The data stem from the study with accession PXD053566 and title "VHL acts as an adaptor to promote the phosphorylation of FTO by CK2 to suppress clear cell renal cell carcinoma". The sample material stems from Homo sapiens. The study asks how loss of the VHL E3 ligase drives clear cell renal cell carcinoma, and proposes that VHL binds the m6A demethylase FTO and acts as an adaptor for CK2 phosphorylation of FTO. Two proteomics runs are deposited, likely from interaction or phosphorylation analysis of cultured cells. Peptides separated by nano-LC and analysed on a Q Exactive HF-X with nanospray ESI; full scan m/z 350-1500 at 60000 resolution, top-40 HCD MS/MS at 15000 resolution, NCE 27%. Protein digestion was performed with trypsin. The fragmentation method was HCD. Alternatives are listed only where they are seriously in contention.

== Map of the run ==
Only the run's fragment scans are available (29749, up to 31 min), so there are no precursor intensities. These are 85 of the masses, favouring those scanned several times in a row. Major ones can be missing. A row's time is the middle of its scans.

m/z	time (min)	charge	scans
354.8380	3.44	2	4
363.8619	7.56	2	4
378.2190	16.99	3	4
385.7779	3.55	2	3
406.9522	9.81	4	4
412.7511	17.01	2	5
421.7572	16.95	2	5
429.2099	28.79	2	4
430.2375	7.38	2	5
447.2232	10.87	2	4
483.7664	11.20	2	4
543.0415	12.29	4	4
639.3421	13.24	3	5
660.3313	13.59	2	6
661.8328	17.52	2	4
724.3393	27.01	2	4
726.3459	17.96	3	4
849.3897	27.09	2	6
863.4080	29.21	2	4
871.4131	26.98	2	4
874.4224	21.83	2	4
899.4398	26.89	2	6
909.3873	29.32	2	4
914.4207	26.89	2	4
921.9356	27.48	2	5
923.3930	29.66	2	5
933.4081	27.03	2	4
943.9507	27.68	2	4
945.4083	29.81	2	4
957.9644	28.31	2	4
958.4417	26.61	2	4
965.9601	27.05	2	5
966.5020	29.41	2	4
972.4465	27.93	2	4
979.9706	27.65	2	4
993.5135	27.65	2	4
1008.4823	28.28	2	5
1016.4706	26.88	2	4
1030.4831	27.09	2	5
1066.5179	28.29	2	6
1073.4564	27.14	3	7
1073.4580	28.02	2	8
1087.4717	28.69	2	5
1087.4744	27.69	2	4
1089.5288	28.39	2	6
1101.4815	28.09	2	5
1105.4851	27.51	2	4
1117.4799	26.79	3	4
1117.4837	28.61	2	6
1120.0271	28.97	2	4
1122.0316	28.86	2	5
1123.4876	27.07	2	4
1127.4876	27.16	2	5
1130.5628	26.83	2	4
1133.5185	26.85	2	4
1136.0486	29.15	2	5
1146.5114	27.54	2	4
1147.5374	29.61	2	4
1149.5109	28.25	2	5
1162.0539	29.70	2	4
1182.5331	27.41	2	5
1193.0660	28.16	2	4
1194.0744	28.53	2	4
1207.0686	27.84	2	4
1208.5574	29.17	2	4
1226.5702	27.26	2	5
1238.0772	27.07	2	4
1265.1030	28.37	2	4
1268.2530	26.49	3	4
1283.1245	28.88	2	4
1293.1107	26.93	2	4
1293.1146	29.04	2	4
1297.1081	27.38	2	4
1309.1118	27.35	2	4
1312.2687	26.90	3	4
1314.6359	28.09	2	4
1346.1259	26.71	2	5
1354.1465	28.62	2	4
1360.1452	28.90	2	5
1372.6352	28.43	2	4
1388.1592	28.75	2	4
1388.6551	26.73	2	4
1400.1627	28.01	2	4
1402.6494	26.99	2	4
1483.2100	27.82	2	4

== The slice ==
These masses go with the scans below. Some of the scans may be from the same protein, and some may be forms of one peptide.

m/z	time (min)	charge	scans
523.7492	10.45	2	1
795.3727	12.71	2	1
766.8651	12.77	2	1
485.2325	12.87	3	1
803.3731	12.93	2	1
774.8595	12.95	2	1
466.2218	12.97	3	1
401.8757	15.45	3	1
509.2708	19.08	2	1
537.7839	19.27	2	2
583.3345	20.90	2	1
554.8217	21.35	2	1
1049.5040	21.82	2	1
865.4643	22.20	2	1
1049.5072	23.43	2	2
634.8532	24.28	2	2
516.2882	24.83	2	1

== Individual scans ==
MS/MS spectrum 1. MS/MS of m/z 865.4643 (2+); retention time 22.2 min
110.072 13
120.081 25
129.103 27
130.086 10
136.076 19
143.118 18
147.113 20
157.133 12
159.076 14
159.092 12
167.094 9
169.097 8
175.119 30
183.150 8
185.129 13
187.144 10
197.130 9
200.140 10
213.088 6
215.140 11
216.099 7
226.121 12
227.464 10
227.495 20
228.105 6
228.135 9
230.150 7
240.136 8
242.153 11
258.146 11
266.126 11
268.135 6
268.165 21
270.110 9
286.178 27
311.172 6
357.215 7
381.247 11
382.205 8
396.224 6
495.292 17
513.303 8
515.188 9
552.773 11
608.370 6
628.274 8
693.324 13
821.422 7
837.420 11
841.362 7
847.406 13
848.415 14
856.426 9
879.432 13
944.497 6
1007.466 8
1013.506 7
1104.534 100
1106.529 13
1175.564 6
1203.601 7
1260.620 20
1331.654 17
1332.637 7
Labelled peaks: 147.113: y1 +K; 693.324: y5; 879.432: y7 +SV; 1007.466: y8 +Q; 1104.534: y9 +P; 552.773: y9^2+; 1203.601: y10 +V; 1260.620: y11 +G; 1331.654: y12 +A; 185.129: b2 +AI; 286.178: b3 +T; 129.103: y1-H2O; 130.086: y1-NH3; 821.422: y15-NH3^2+; 268.165: b3-H2O; 381.247: b4-H2O; 608.370: b7-H2O; 157.133: a2; 228.135: internal-AGV
Call: AITIAGVPQSVTE(+57.02)C(+57.02)VK
Match probability: 0.70
Close rivals: none
From: Poly(rC)-binding protein 1 (PCBP1, Q15365), if the peptide is right

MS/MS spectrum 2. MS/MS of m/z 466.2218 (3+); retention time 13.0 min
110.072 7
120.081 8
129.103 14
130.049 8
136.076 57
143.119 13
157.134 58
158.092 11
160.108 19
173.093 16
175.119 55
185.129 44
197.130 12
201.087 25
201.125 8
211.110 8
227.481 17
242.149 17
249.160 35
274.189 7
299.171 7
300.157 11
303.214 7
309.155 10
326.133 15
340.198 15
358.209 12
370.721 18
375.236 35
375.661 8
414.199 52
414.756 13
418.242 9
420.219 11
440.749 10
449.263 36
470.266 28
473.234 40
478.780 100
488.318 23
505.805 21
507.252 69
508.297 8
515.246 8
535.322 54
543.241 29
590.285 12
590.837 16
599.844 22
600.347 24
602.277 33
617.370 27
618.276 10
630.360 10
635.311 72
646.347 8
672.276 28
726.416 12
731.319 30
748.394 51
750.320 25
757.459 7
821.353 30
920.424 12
Labelled peaks: 303.214: y2 +RK; 418.242: y3 +D; 590.285: y5 +GD; 750.320: y6 +C(+57.02); 375.661: y6^2+; 821.353: y7 +A; 920.424: y8 +V; 129.103: y1-H2O; 249.160: a2; 136.076: immonium Y
Call: YLAEVAC(+57.02)GDDRK
Match probability: 0.90
Close rivals: none
From: 14-3-3 protein theta (YWHAQ, P27348)

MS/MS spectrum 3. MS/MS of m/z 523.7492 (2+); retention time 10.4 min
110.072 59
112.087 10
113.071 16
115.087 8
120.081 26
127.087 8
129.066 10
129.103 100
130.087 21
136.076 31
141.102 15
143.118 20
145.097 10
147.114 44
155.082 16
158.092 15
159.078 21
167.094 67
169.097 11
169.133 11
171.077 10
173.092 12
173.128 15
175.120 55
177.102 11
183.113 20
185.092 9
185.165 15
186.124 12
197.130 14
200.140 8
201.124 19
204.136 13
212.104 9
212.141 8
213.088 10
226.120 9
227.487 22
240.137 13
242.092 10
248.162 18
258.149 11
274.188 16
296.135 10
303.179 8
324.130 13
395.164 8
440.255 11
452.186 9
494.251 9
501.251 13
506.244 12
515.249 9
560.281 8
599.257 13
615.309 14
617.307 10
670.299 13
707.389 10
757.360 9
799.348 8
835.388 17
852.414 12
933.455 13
Labelled peaks: 147.114: y1 +K; 248.162: y2 +T; 852.414: y7; 324.130: b2 +H(+57.02)E; 599.257: b4 +FQ; 670.299: b5 +A; 799.348: b6 +E; 129.103: y1-H2O; 130.087: y1-NH3; 835.388: y7-NH3; 167.094: a1; 296.135: a2; 110.072: immonium H; 120.081: immonium F
Call: H(+57.02)EFQAETK
Match probability: 0.60
Close rivals: (+57.02)-HEFQAETK [0.30]
Positional isomers that this scan does not fully resolve.
From: Heat shock protein 75 kDa, mitochondrial (TRAP1, Q12931)

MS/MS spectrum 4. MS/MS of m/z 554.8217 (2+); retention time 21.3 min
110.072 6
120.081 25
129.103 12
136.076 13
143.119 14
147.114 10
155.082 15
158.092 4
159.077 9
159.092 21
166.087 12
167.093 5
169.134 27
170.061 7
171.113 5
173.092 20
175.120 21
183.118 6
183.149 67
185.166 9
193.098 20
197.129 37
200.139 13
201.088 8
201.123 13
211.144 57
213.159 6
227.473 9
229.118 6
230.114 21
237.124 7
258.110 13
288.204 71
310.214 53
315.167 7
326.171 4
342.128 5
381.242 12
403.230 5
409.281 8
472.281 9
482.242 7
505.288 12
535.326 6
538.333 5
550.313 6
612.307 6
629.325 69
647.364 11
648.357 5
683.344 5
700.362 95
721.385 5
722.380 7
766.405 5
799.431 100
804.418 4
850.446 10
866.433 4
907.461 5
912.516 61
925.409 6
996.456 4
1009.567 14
Labelled peaks: 175.120: y1 +R; 288.204: y2 +L; 403.230: y3 +D; 629.325: y5 +PE; 315.167: y5^2+; 700.362: y6 +A; 799.431: y7 +V; 912.516: y8 +L; 1009.567: y9 +P; 505.288: y9^2+; 197.129: b2 +VP; 310.214: b3 +L; 409.281: b4 +V; 158.092: y1-NH3; 169.134: a2; 143.119: internal-VA-CO; 171.113: internal-VA; 183.149: internal-PL-CO; 185.166: internal-LV-CO; 201.123: internal-DL-CO; 211.144: internal-PL; 213.159: internal-LV; 229.118: internal-DL; 342.128: internal-PED
Call: VPLVAPEDLR
Match probability: 0.99
Close rivals: none
From: Protein arginine N-methyltransferase 5 (PRMT5, O14744)

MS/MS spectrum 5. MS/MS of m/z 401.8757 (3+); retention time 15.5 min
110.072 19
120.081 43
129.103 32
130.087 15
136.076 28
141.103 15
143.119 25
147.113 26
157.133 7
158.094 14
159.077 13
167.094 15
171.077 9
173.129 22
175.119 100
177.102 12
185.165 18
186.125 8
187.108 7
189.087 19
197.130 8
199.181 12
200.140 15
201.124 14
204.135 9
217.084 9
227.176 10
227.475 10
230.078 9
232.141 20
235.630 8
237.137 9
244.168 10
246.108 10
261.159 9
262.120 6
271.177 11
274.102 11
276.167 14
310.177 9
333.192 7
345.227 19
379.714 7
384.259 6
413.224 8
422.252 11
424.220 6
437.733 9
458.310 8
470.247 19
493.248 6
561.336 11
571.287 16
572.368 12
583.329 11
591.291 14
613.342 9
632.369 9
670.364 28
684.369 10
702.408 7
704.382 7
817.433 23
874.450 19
Labelled peaks: 175.119: y1 +R; 276.167: y2 +T; 470.247: y3 +H(+57.02); 235.630: y3^2+; 583.329: y4 +I; 670.364: y5 +S; 817.433: y6 +F; 874.450: y7 +G; 437.733: y7^2+; 201.124: b2 +LS; 158.094: y1-NH3; 493.248: y8-H2O^2+; 173.129: a2; 274.102: internal-SEG; 110.072: immonium H; 120.081: immonium F
Call: LSEGFSIH(+57.02)TR
Match probability: 0.75
Close rivals: none
From: Proteasome subunit beta type-1 (PSMB1, P20618), if the peptide is right

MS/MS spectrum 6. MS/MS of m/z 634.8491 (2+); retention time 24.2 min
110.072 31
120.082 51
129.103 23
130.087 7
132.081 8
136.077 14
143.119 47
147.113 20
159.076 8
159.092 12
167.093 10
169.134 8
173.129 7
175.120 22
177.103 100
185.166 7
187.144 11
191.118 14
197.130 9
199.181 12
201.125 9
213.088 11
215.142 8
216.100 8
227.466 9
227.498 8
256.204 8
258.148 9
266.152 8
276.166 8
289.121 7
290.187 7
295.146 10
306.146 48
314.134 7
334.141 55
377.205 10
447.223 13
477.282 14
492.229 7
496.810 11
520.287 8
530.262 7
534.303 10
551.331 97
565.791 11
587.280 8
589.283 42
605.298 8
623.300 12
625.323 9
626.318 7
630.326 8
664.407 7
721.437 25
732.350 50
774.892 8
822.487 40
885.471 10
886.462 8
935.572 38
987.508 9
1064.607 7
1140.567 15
Labelled peaks: 147.113: y1 +K; 822.487: y7; 935.572: y8 +L; 334.141: b3 +MTT; 447.223: b4 +L; 129.103: y1-H2O; 130.087: y1-NH3; 306.146: a3; 120.082: immonium F
Call: MTTLKEAVTFK
Match probability: 0.75
Close rivals: none
From: Zinc finger protein 225 (ZNF225, Q9UK10), if the peptide is right

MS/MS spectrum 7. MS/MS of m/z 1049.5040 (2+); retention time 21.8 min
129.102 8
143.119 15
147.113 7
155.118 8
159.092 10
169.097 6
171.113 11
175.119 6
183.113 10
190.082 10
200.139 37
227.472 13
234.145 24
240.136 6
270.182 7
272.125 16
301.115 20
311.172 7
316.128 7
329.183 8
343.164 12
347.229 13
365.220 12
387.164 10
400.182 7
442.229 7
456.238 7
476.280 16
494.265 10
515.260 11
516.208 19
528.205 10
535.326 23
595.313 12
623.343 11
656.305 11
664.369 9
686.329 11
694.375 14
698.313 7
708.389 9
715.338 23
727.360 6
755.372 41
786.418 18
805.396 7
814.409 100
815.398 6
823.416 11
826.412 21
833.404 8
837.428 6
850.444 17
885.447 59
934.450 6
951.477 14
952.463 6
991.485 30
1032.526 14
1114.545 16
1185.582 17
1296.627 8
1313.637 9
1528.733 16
Labelled peaks: 147.113: y1 +K; 234.145: y2 +S; 347.229: y3 +I; 623.343: y5 +FE; 694.375: y6 +A; 823.416: y7 +E; 951.477: y8 +Q; 1114.545: y9 +Y; 1185.582: y10 +A; 1313.637: y11 +Q; 1528.733: y13 +SQ; 171.113: b2 +GI; 270.182: b3 +V; 442.229: b4 +D(+57.02); 129.102: y1-H2O; 934.450: y8-NH3; 1296.627: y11-NH3; 143.119: a2; 400.182: internal-VD(+57.02)Q; 516.208: internal-D(+57.02)QSQ
Call: GIVD(+57.02)QSQQAYQEAFEISK
Match probability: 0.90
Close rivals: none
From: 14-3-3 protein zeta/delta (YWHAZ, P63104)

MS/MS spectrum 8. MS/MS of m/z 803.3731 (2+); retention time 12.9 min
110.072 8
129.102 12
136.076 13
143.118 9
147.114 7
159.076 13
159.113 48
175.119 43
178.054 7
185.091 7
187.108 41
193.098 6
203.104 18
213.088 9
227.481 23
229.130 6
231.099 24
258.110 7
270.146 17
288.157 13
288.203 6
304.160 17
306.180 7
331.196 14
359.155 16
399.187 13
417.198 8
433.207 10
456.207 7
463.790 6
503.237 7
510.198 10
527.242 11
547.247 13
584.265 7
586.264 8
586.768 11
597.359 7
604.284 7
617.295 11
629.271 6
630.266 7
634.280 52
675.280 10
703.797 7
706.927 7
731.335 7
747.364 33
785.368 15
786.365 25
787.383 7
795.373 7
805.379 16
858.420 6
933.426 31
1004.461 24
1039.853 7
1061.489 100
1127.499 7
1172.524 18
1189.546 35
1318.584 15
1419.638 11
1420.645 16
Labelled peaks: 175.119: y1 +R; 304.160: y2 +E; 433.207: y3 +E; 547.247: y4 +N; 634.280: y5 +S; 747.364: y6 +L; 933.426: y7 +E(+57.02); 1004.461: y8 +A; 1061.489: y9 +G; 1189.546: y10 +Q; 1318.584: y11 +E; 1419.638: y12 +T; 187.108: b2 +SV; 288.157: b3 +T; 417.198: b4 +E; 1172.524: y10-NH3; 586.264: y10-H2O^2+; 586.768: y10-NH3^2+; 270.146: b3-H2O; 399.187: b4-H2O; 527.242: b5-H2O; 584.265: b6-H2O; 159.113: a2; 203.104: internal-TE-CO; 213.088: internal-TE-H2O; 231.099: internal-TE; 258.110: internal-EQ; 359.155: internal-TEQ; 1420.645: y12 13C
Call: SVTEQGAE(+57.02)LSNEER
Match probability: 0.90
Close rivals: none
From: 14-3-3 protein zeta/delta (YWHAZ, P63104)

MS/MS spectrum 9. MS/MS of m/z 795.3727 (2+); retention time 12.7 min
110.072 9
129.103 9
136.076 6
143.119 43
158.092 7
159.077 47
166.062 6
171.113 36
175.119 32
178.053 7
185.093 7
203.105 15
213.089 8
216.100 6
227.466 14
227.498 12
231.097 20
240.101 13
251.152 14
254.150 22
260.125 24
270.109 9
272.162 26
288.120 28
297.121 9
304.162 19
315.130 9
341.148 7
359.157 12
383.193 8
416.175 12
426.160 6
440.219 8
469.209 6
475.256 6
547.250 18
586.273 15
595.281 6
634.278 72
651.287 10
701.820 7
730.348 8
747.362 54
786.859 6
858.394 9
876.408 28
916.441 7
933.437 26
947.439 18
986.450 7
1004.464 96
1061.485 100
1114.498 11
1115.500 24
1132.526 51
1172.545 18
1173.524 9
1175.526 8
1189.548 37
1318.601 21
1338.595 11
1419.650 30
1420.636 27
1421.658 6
Labelled peaks: 175.119: y1 +R; 304.162: y2 +E; 547.250: y4 +NE; 634.278: y5 +S; 747.362: y6 +L; 876.408: y7 +E; 947.439: y8 +A; 1004.464: y9 +G; 1132.526: y10 +Q; 1318.601: y11 +E(+57.02); 1419.650: y12 +T; 171.113: b2 +AV; 272.162: b3 +T; 586.273: b5 +E(+57.02)Q; 158.092: y1-NH3; 416.175: y3-NH3; 730.348: y6-NH3; 858.394: y7-H2O; 986.450: y9-H2O; 1114.498: y10-H2O; 1115.500: y10-NH3; 651.287: y11-NH3^2+; 701.820: y12-NH3^2+; 254.150: b3-H2O; 440.219: b4-H2O; 143.119: a2; 786.859: precursor-NH3^2+; 260.125: internal-TE(+57.02)-CO; 270.109: internal-TE(+57.02)-H2O; 288.120: internal-TE(+57.02); 297.121: internal-E(+57.02)Q-H2O; 315.130: internal-E(+57.02)Q
Call: AVTE(+57.02)QGAELSNEER
Match probability: 0.75
Close rivals: none
From: 14-3-3 protein theta (YWHAQ, P27348), if the peptide is right

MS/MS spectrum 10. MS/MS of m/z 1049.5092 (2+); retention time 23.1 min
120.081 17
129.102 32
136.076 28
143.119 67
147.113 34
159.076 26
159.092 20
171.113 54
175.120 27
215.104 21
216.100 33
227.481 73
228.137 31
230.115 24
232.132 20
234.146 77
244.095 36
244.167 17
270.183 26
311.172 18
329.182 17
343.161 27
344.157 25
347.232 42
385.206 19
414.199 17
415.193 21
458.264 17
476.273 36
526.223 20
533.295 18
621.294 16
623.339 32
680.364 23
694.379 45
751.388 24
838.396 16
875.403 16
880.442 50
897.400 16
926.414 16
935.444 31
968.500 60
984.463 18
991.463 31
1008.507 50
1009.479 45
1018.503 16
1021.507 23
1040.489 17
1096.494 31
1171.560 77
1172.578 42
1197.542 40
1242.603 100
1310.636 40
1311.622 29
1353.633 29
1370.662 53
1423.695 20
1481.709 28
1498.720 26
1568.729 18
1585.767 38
The same precursor as scan 7. A modification may sit on another residue here, which would move the fragments between the two sites. Shared peaks include scan 7's b2, b3, y1, y2, y3, y5 and y6.
Labelled peaks: 147.113: y1 +K; 234.146: y2 +S; 347.232: y3 +I; 476.273: y4 +E; 623.339: y5 +F; 694.379: y6 +A; 880.442: y7 +E(+57.02); 1008.507: y8 +Q; 1171.560: y9 +Y; 1242.603: y10 +A; 1370.662: y11 +Q; 1498.720: y12 +Q; 1585.767: y13 +S; 171.113: b2 +GI; 270.183: b3 +V; 385.206: b4 +D; 129.102: y1-H2O; 458.264: y4-H2O; 991.463: y8-NH3; 1353.633: y11-NH3; 1481.709: y12-NH3; 1568.729: y13-NH3; 838.396: b8-H2O; 143.119: a2; 1040.489: precursor-H2O^2+; 215.104: internal-VD; 216.100: internal-QS; 244.095: internal-DQ; 343.161: internal-VDQ; 344.157: internal-QSQ; 415.193: internal-SQQA; 120.081: immonium F; 136.076: immonium Y
Call: GIVDQSQQAYQE(+57.02)AFEISK
Match probability: 0.75
Close rivals: none
From: 14-3-3 protein zeta/delta (YWHAZ, P63104), if the peptide is right

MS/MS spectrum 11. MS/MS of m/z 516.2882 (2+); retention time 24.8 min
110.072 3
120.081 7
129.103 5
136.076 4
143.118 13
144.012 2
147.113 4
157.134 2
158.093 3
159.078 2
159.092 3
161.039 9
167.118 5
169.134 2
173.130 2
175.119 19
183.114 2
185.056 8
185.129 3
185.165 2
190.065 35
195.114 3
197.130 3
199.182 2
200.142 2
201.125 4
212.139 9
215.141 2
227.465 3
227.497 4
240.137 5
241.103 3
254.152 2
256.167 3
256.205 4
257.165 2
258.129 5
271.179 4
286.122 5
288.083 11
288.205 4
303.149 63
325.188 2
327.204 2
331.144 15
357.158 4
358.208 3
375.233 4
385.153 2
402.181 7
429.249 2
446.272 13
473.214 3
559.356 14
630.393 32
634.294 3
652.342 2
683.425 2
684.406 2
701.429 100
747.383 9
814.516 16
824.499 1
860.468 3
Labelled peaks: 175.119: y1 +R; 288.205: y2 +L; 375.233: y3 +S; 446.272: y4 +A; 559.356: y5 +L; 630.393: y6 +A; 701.429: y7 +A; 814.516: y8 +L; 331.144: b2 +(+57.02)-C(+57.02)L; 402.181: b3 +A; 473.214: b4 +A; 158.093: y1-NH3; 271.179: y2-NH3; 358.208: y3-NH3; 429.249: y4-NH3; 683.425: y7-H2O; 684.406: y7-NH3; 190.065: a1; 303.149: a2; 157.134: internal-LA-CO; 159.078: internal-AS; 173.130: internal-SL-CO; 183.114: internal-SL-H2O; 185.129: internal-LA; 201.125: internal-SL; 256.167: internal-LAA; 327.204: internal-AALA
Call: (+57.02)-C(+57.02)LAALASLR
Match probability: 0.70
Close rivals: none
From: Interleukin enhancer-binding factor 3 (ILF3, Q12906), if the peptide is right

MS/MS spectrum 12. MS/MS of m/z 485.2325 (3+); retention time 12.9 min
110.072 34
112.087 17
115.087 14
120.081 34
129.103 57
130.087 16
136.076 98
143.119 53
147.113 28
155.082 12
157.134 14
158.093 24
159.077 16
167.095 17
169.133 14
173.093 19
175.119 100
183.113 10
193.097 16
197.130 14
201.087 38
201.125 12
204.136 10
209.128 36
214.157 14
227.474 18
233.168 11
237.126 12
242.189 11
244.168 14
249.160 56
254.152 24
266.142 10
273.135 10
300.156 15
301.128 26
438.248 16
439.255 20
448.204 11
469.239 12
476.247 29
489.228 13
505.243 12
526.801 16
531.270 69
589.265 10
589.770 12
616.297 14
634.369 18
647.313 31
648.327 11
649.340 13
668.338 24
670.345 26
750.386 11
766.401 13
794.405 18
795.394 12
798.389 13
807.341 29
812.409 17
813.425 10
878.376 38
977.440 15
Labelled peaks: 147.113: y1 +K; 647.313: y5; 807.341: y6 +C(+57.02); 878.376: y7 +A; 977.440: y8 +V; 489.228: y8^2+; 589.265: y10^2+ +AE; 129.103: y1-H2O; 130.087: y1-NH3; 249.160: a2; 300.156: internal-AEV; 112.087: immonium R-NH3; 136.076: immonium Y; 589.770: y10^2+ 13C
Call: YLAEVAC(+57.02)GDD(+57.02)RK
Match probability: 0.35
Close rivals: YLAEVAC(+57.02)GD(+57.02)DRK [0.35]
Positional isomers that this scan does not fully resolve.
From: 14-3-3 protein theta (YWHAQ, P27348), if the peptide is right

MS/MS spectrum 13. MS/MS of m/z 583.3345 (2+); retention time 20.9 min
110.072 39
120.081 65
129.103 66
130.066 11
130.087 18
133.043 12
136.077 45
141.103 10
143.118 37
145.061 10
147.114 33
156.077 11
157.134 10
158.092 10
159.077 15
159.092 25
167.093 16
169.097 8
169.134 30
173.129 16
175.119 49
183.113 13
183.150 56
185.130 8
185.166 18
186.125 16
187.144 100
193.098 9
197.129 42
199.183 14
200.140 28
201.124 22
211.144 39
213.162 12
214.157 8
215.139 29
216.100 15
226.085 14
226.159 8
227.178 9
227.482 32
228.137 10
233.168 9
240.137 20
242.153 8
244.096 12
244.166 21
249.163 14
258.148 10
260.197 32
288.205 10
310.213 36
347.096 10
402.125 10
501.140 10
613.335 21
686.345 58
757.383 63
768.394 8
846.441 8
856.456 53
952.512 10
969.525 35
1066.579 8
Labelled peaks: 175.119: y1 +R; 288.205: y2 +L; 686.345: y5 +PED(+57.02); 757.383: y6 +A; 856.456: y7 +V; 969.525: y8 +L; 1066.579: y9 +P; 197.129: b2 +VP; 310.213: b3 +L; 158.092: y1-NH3; 952.512: y8-NH3; 169.134: a2
Call: VPLVAPED(+57.02)LR
Match probability: 0.45
Close rivals: VPLVAPE(+57.02)DLR [0.30]
Positional isomers that this scan does not fully resolve.
From: Protein arginine N-methyltransferase 5 (PRMT5, O14744), if the peptide is right

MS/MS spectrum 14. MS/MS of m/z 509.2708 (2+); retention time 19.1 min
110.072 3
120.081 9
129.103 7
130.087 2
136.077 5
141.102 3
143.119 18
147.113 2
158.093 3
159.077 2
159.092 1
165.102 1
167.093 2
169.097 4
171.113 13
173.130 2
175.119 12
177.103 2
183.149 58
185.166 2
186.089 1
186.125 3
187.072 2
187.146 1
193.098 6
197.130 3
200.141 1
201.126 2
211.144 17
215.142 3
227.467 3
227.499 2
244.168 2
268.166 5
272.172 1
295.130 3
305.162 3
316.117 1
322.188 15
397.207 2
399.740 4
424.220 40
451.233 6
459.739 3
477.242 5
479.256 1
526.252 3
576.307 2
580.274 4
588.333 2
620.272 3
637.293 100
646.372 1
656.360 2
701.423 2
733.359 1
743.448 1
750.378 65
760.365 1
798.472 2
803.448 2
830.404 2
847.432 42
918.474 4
Labelled peaks: 175.119: y1 +R; 322.188: y2 +F; 451.233: y3 +E; 580.274: y4 +E; 637.293: y5 +G; 750.378: y6 +L; 847.432: y7 +P; 424.220: y7^2+; 918.474: y8 +A; 459.739: y8^2+; 171.113: b2 +VA; 268.166: b3 +P; 158.093: y1-NH3; 305.162: y2-NH3; 620.272: y5-NH3; 733.359: y6-NH3; 830.404: y7-NH3; 143.119: a2; 141.102: internal-AP-CO; 159.077: internal-GE-CO; 169.097: internal-AP; 183.149: internal-PL-CO; 187.072: internal-GE; 211.144: internal-PL; 316.117: internal-GEE; 397.207: internal-PLGE; 526.252: internal-PLGEE; 120.081: immonium F
Call: VAPLGEEFR
Match probability: 0.99
Close rivals: none
From: Apolipoprotein A-I (APOA1, P15497, Bos taurus), a common contaminant

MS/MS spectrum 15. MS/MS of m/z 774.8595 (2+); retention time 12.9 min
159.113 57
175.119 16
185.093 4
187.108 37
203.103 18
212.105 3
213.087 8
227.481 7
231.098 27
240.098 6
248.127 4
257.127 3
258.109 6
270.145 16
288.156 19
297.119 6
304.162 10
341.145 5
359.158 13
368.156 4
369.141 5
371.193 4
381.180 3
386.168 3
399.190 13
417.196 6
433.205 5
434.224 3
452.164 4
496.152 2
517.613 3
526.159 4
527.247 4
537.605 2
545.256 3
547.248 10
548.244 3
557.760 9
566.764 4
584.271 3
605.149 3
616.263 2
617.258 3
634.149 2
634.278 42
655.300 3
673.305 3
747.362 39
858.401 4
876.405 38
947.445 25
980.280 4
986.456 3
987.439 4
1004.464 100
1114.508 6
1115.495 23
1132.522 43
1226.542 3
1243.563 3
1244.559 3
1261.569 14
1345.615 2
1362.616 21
Relative to scan 8, this peptide measures about 57.03 Da lighter. Shared peaks include that scan's b3, b4, y1, y2, y3, y4, y5 and y6. Moved by the same mass: that scan's y7 to 876.405, y8 to 947.445, y9 to 1004.464, y10 to 1132.522, y11 to 1261.569.
Labelled peaks: 175.119: y1 +R; 304.162: y2 +E; 433.205: y3 +E; 547.248: y4 +N; 634.278: y5 +S; 747.362: y6 +L; 876.405: y7 +E; 947.445: y8 +A; 1004.464: y9 +G; 1132.522: y10 +Q; 566.764: y10^2+; 1261.569: y11 +E; 1362.616: y12 +T; 187.108: b2 +SV; 288.156: b3 +T; 417.196: b4 +E; 545.256: b5 +Q; 616.263: y5-H2O; 617.258: y5-NH3; 858.401: y7-H2O; 986.456: y9-H2O; 987.439: y9-NH3; 1114.508: y10-H2O; 1115.495: y10-NH3; 557.760: y10-H2O^2+; 1243.563: y11-H2O; 270.145: b3-H2O; 399.190: b4-H2O; 527.247: b5-H2O; 584.271: b6-H2O; 655.300: b7-H2O; 159.113: a2; 203.103: internal-TE-CO; 213.087: internal-TE-H2O; 231.098: internal-TE; 240.098: internal-EQ-H2O; 257.127: internal-QGA; 258.109: internal-EQ; 341.145: internal-TEQ-H2O; 359.158: internal-TEQ; 371.193: internal-GAEL; 386.168: internal-EQGA; 1244.559: y11-H2O 13C
Call: SVTEQGAELSNEER
Match probability: 0.99
Close rivals: none
From: 14-3-3 protein zeta/delta (YWHAZ, P63104)

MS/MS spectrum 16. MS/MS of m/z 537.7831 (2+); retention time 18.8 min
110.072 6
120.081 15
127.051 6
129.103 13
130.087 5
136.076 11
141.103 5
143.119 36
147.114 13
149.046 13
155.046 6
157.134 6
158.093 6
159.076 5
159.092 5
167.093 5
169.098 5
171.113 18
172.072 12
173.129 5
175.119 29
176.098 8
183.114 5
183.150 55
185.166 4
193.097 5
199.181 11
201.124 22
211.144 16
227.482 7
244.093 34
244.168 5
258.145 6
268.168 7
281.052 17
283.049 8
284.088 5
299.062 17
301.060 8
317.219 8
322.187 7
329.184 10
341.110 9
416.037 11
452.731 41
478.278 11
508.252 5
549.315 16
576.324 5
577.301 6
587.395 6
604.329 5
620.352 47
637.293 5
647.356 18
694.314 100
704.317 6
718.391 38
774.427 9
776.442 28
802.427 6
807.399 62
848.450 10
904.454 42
Compared with scan 14, the neutral mass is about 57.02 Da heavier. Recurring here: that scan's b2, b3, y1 and y2. Shifted by that mass: that scan's y3 to 508.252, y4 to 637.293, y5 to 694.314, y6 to 807.399, y7 to 904.454.
Labelled peaks: 175.119: y1 +R; 322.187: y2 +F; 508.252: y3 +E(+57.02); 637.293: y4 +E; 694.314: y5 +G; 807.399: y6 +L; 904.454: y7 +P; 452.731: y7^2+; 171.113: b2 +VA; 268.168: b3 +P; 158.093: y1-NH3; 143.119: a2; 120.081: immonium F
Call: VAPLGEE(+57.02)FR
Match probability: 0.70
Close rivals: none
From: Apolipoprotein A-I (APOA1, P15497, Bos taurus), a common contaminant, if the peptide is right

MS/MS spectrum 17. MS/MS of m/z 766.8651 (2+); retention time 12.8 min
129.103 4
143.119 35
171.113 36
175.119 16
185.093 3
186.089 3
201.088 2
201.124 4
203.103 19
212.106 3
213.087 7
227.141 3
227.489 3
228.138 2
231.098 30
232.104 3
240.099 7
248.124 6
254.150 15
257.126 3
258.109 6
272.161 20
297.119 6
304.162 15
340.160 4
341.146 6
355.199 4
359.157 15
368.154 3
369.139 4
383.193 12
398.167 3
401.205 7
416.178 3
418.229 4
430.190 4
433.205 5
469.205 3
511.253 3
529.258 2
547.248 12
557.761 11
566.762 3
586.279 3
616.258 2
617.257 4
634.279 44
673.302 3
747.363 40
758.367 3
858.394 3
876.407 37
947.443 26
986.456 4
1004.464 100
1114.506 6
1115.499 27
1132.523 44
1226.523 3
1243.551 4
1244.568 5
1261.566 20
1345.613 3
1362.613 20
Labelled peaks: 175.119: y1 +R; 304.162: y2 +E; 433.205: y3 +E; 547.248: y4 +N; 634.279: y5 +S; 747.363: y6 +L; 876.407: y7 +E; 947.443: y8 +A; 1004.464: y9 +G; 1132.523: y10 +Q; 566.762: y10^2+; 1261.566: y11 +E; 1362.613: y12 +T; 171.113: b2 +AV; 272.161: b3 +T; 401.205: b4 +E; 529.258: b5 +Q; 586.279: b6 +G; 416.178: y3-NH3; 617.257: y5-NH3; 858.394: y7-H2O; 430.190: y7-NH3^2+; 986.456: y9-H2O; 1114.506: y10-H2O; 1115.499: y10-NH3; 557.761: y10-H2O^2+; 1243.551: y11-H2O; 673.302: y12-NH3^2+; 254.150: b3-H2O; 383.193: b4-H2O; 511.253: b5-H2O; 143.119: a2; 186.089: internal-QG; 201.088: internal-AE; 201.124: internal-VT; 203.103: internal-TE-CO; 213.087: internal-TE-H2O; 231.098: internal-TE; 240.099: internal-EQ-H2O; 257.126: internal-QGA; 258.109: internal-EQ; 341.146: internal-TEQ-H2O; 359.157: internal-TEQ
Call: AVTEQGAELSNEER
Match probability: 0.99
Close rivals: none
From: 14-3-3 protein theta (YWHAQ, P27348)

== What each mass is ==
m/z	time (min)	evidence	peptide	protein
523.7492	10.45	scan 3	H(+57.02)EFQAETK (site uncertain)	TRAP1
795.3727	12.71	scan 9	AVTE(+57.02)QGAELSNEER (uncertain)	YWHAQ, if the peptide is right
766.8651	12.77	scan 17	AVTEQGAELSNEER	YWHAQ
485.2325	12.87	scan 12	YLAEVAC(+57.02)GDD(+57.02)RK (only a guess)	YWHAQ, if the peptide is right
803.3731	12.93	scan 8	SVTEQGAE(+57.02)LSNEER	YWHAZ
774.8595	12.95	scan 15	SVTEQGAELSNEER	YWHAZ
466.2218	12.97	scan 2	YLAEVAC(+57.02)GDDRK	YWHAQ
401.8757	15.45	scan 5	LSEGFSIH(+57.02)TR (uncertain)	PSMB1, if the peptide is right
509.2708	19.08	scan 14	VAPLGEEFR	APOA1 of Bos taurus, a contaminant
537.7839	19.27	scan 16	VAPLGEE(+57.02)FR (uncertain)	APOA1 of Bos taurus, a contaminant, if the peptide is right
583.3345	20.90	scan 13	VPLVAPED(+57.02)LR (only a guess)	PRMT5, if the peptide is right
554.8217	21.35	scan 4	VPLVAPEDLR	PRMT5
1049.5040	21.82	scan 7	GIVD(+57.02)QSQQAYQEAFEISK	YWHAZ
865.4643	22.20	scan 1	AITIAGVPQSVTE(+57.02)C(+57.02)VK (uncertain)	PCBP1, if the peptide is right
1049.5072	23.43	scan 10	GIVDQSQQAYQE(+57.02)AFEISK (uncertain)	YWHAZ, if the peptide is right
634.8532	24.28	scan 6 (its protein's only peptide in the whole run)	MTTLKEAVTFK (uncertain)	ZNF225, if the peptide is right (rests on one peptide)
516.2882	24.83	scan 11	(+57.02)-C(+57.02)LAALASLR (uncertain)	ILF3, if the peptide is right

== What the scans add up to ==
- Scans 2 and 17: 2 peptides of 14-3-3 protein theta (YWHAQ, P27348). These scans cover residues 28-41 and 128-139 of its 245 residues. Scans 9 and 12 may belong here too.
- Scans 7, 8 and 15: 2 peptides of 14-3-3 protein zeta/delta (YWHAZ, P63104). These scans cover residues 28-41 and 140-157 of its 245 residues. Scan 10 may belong here too.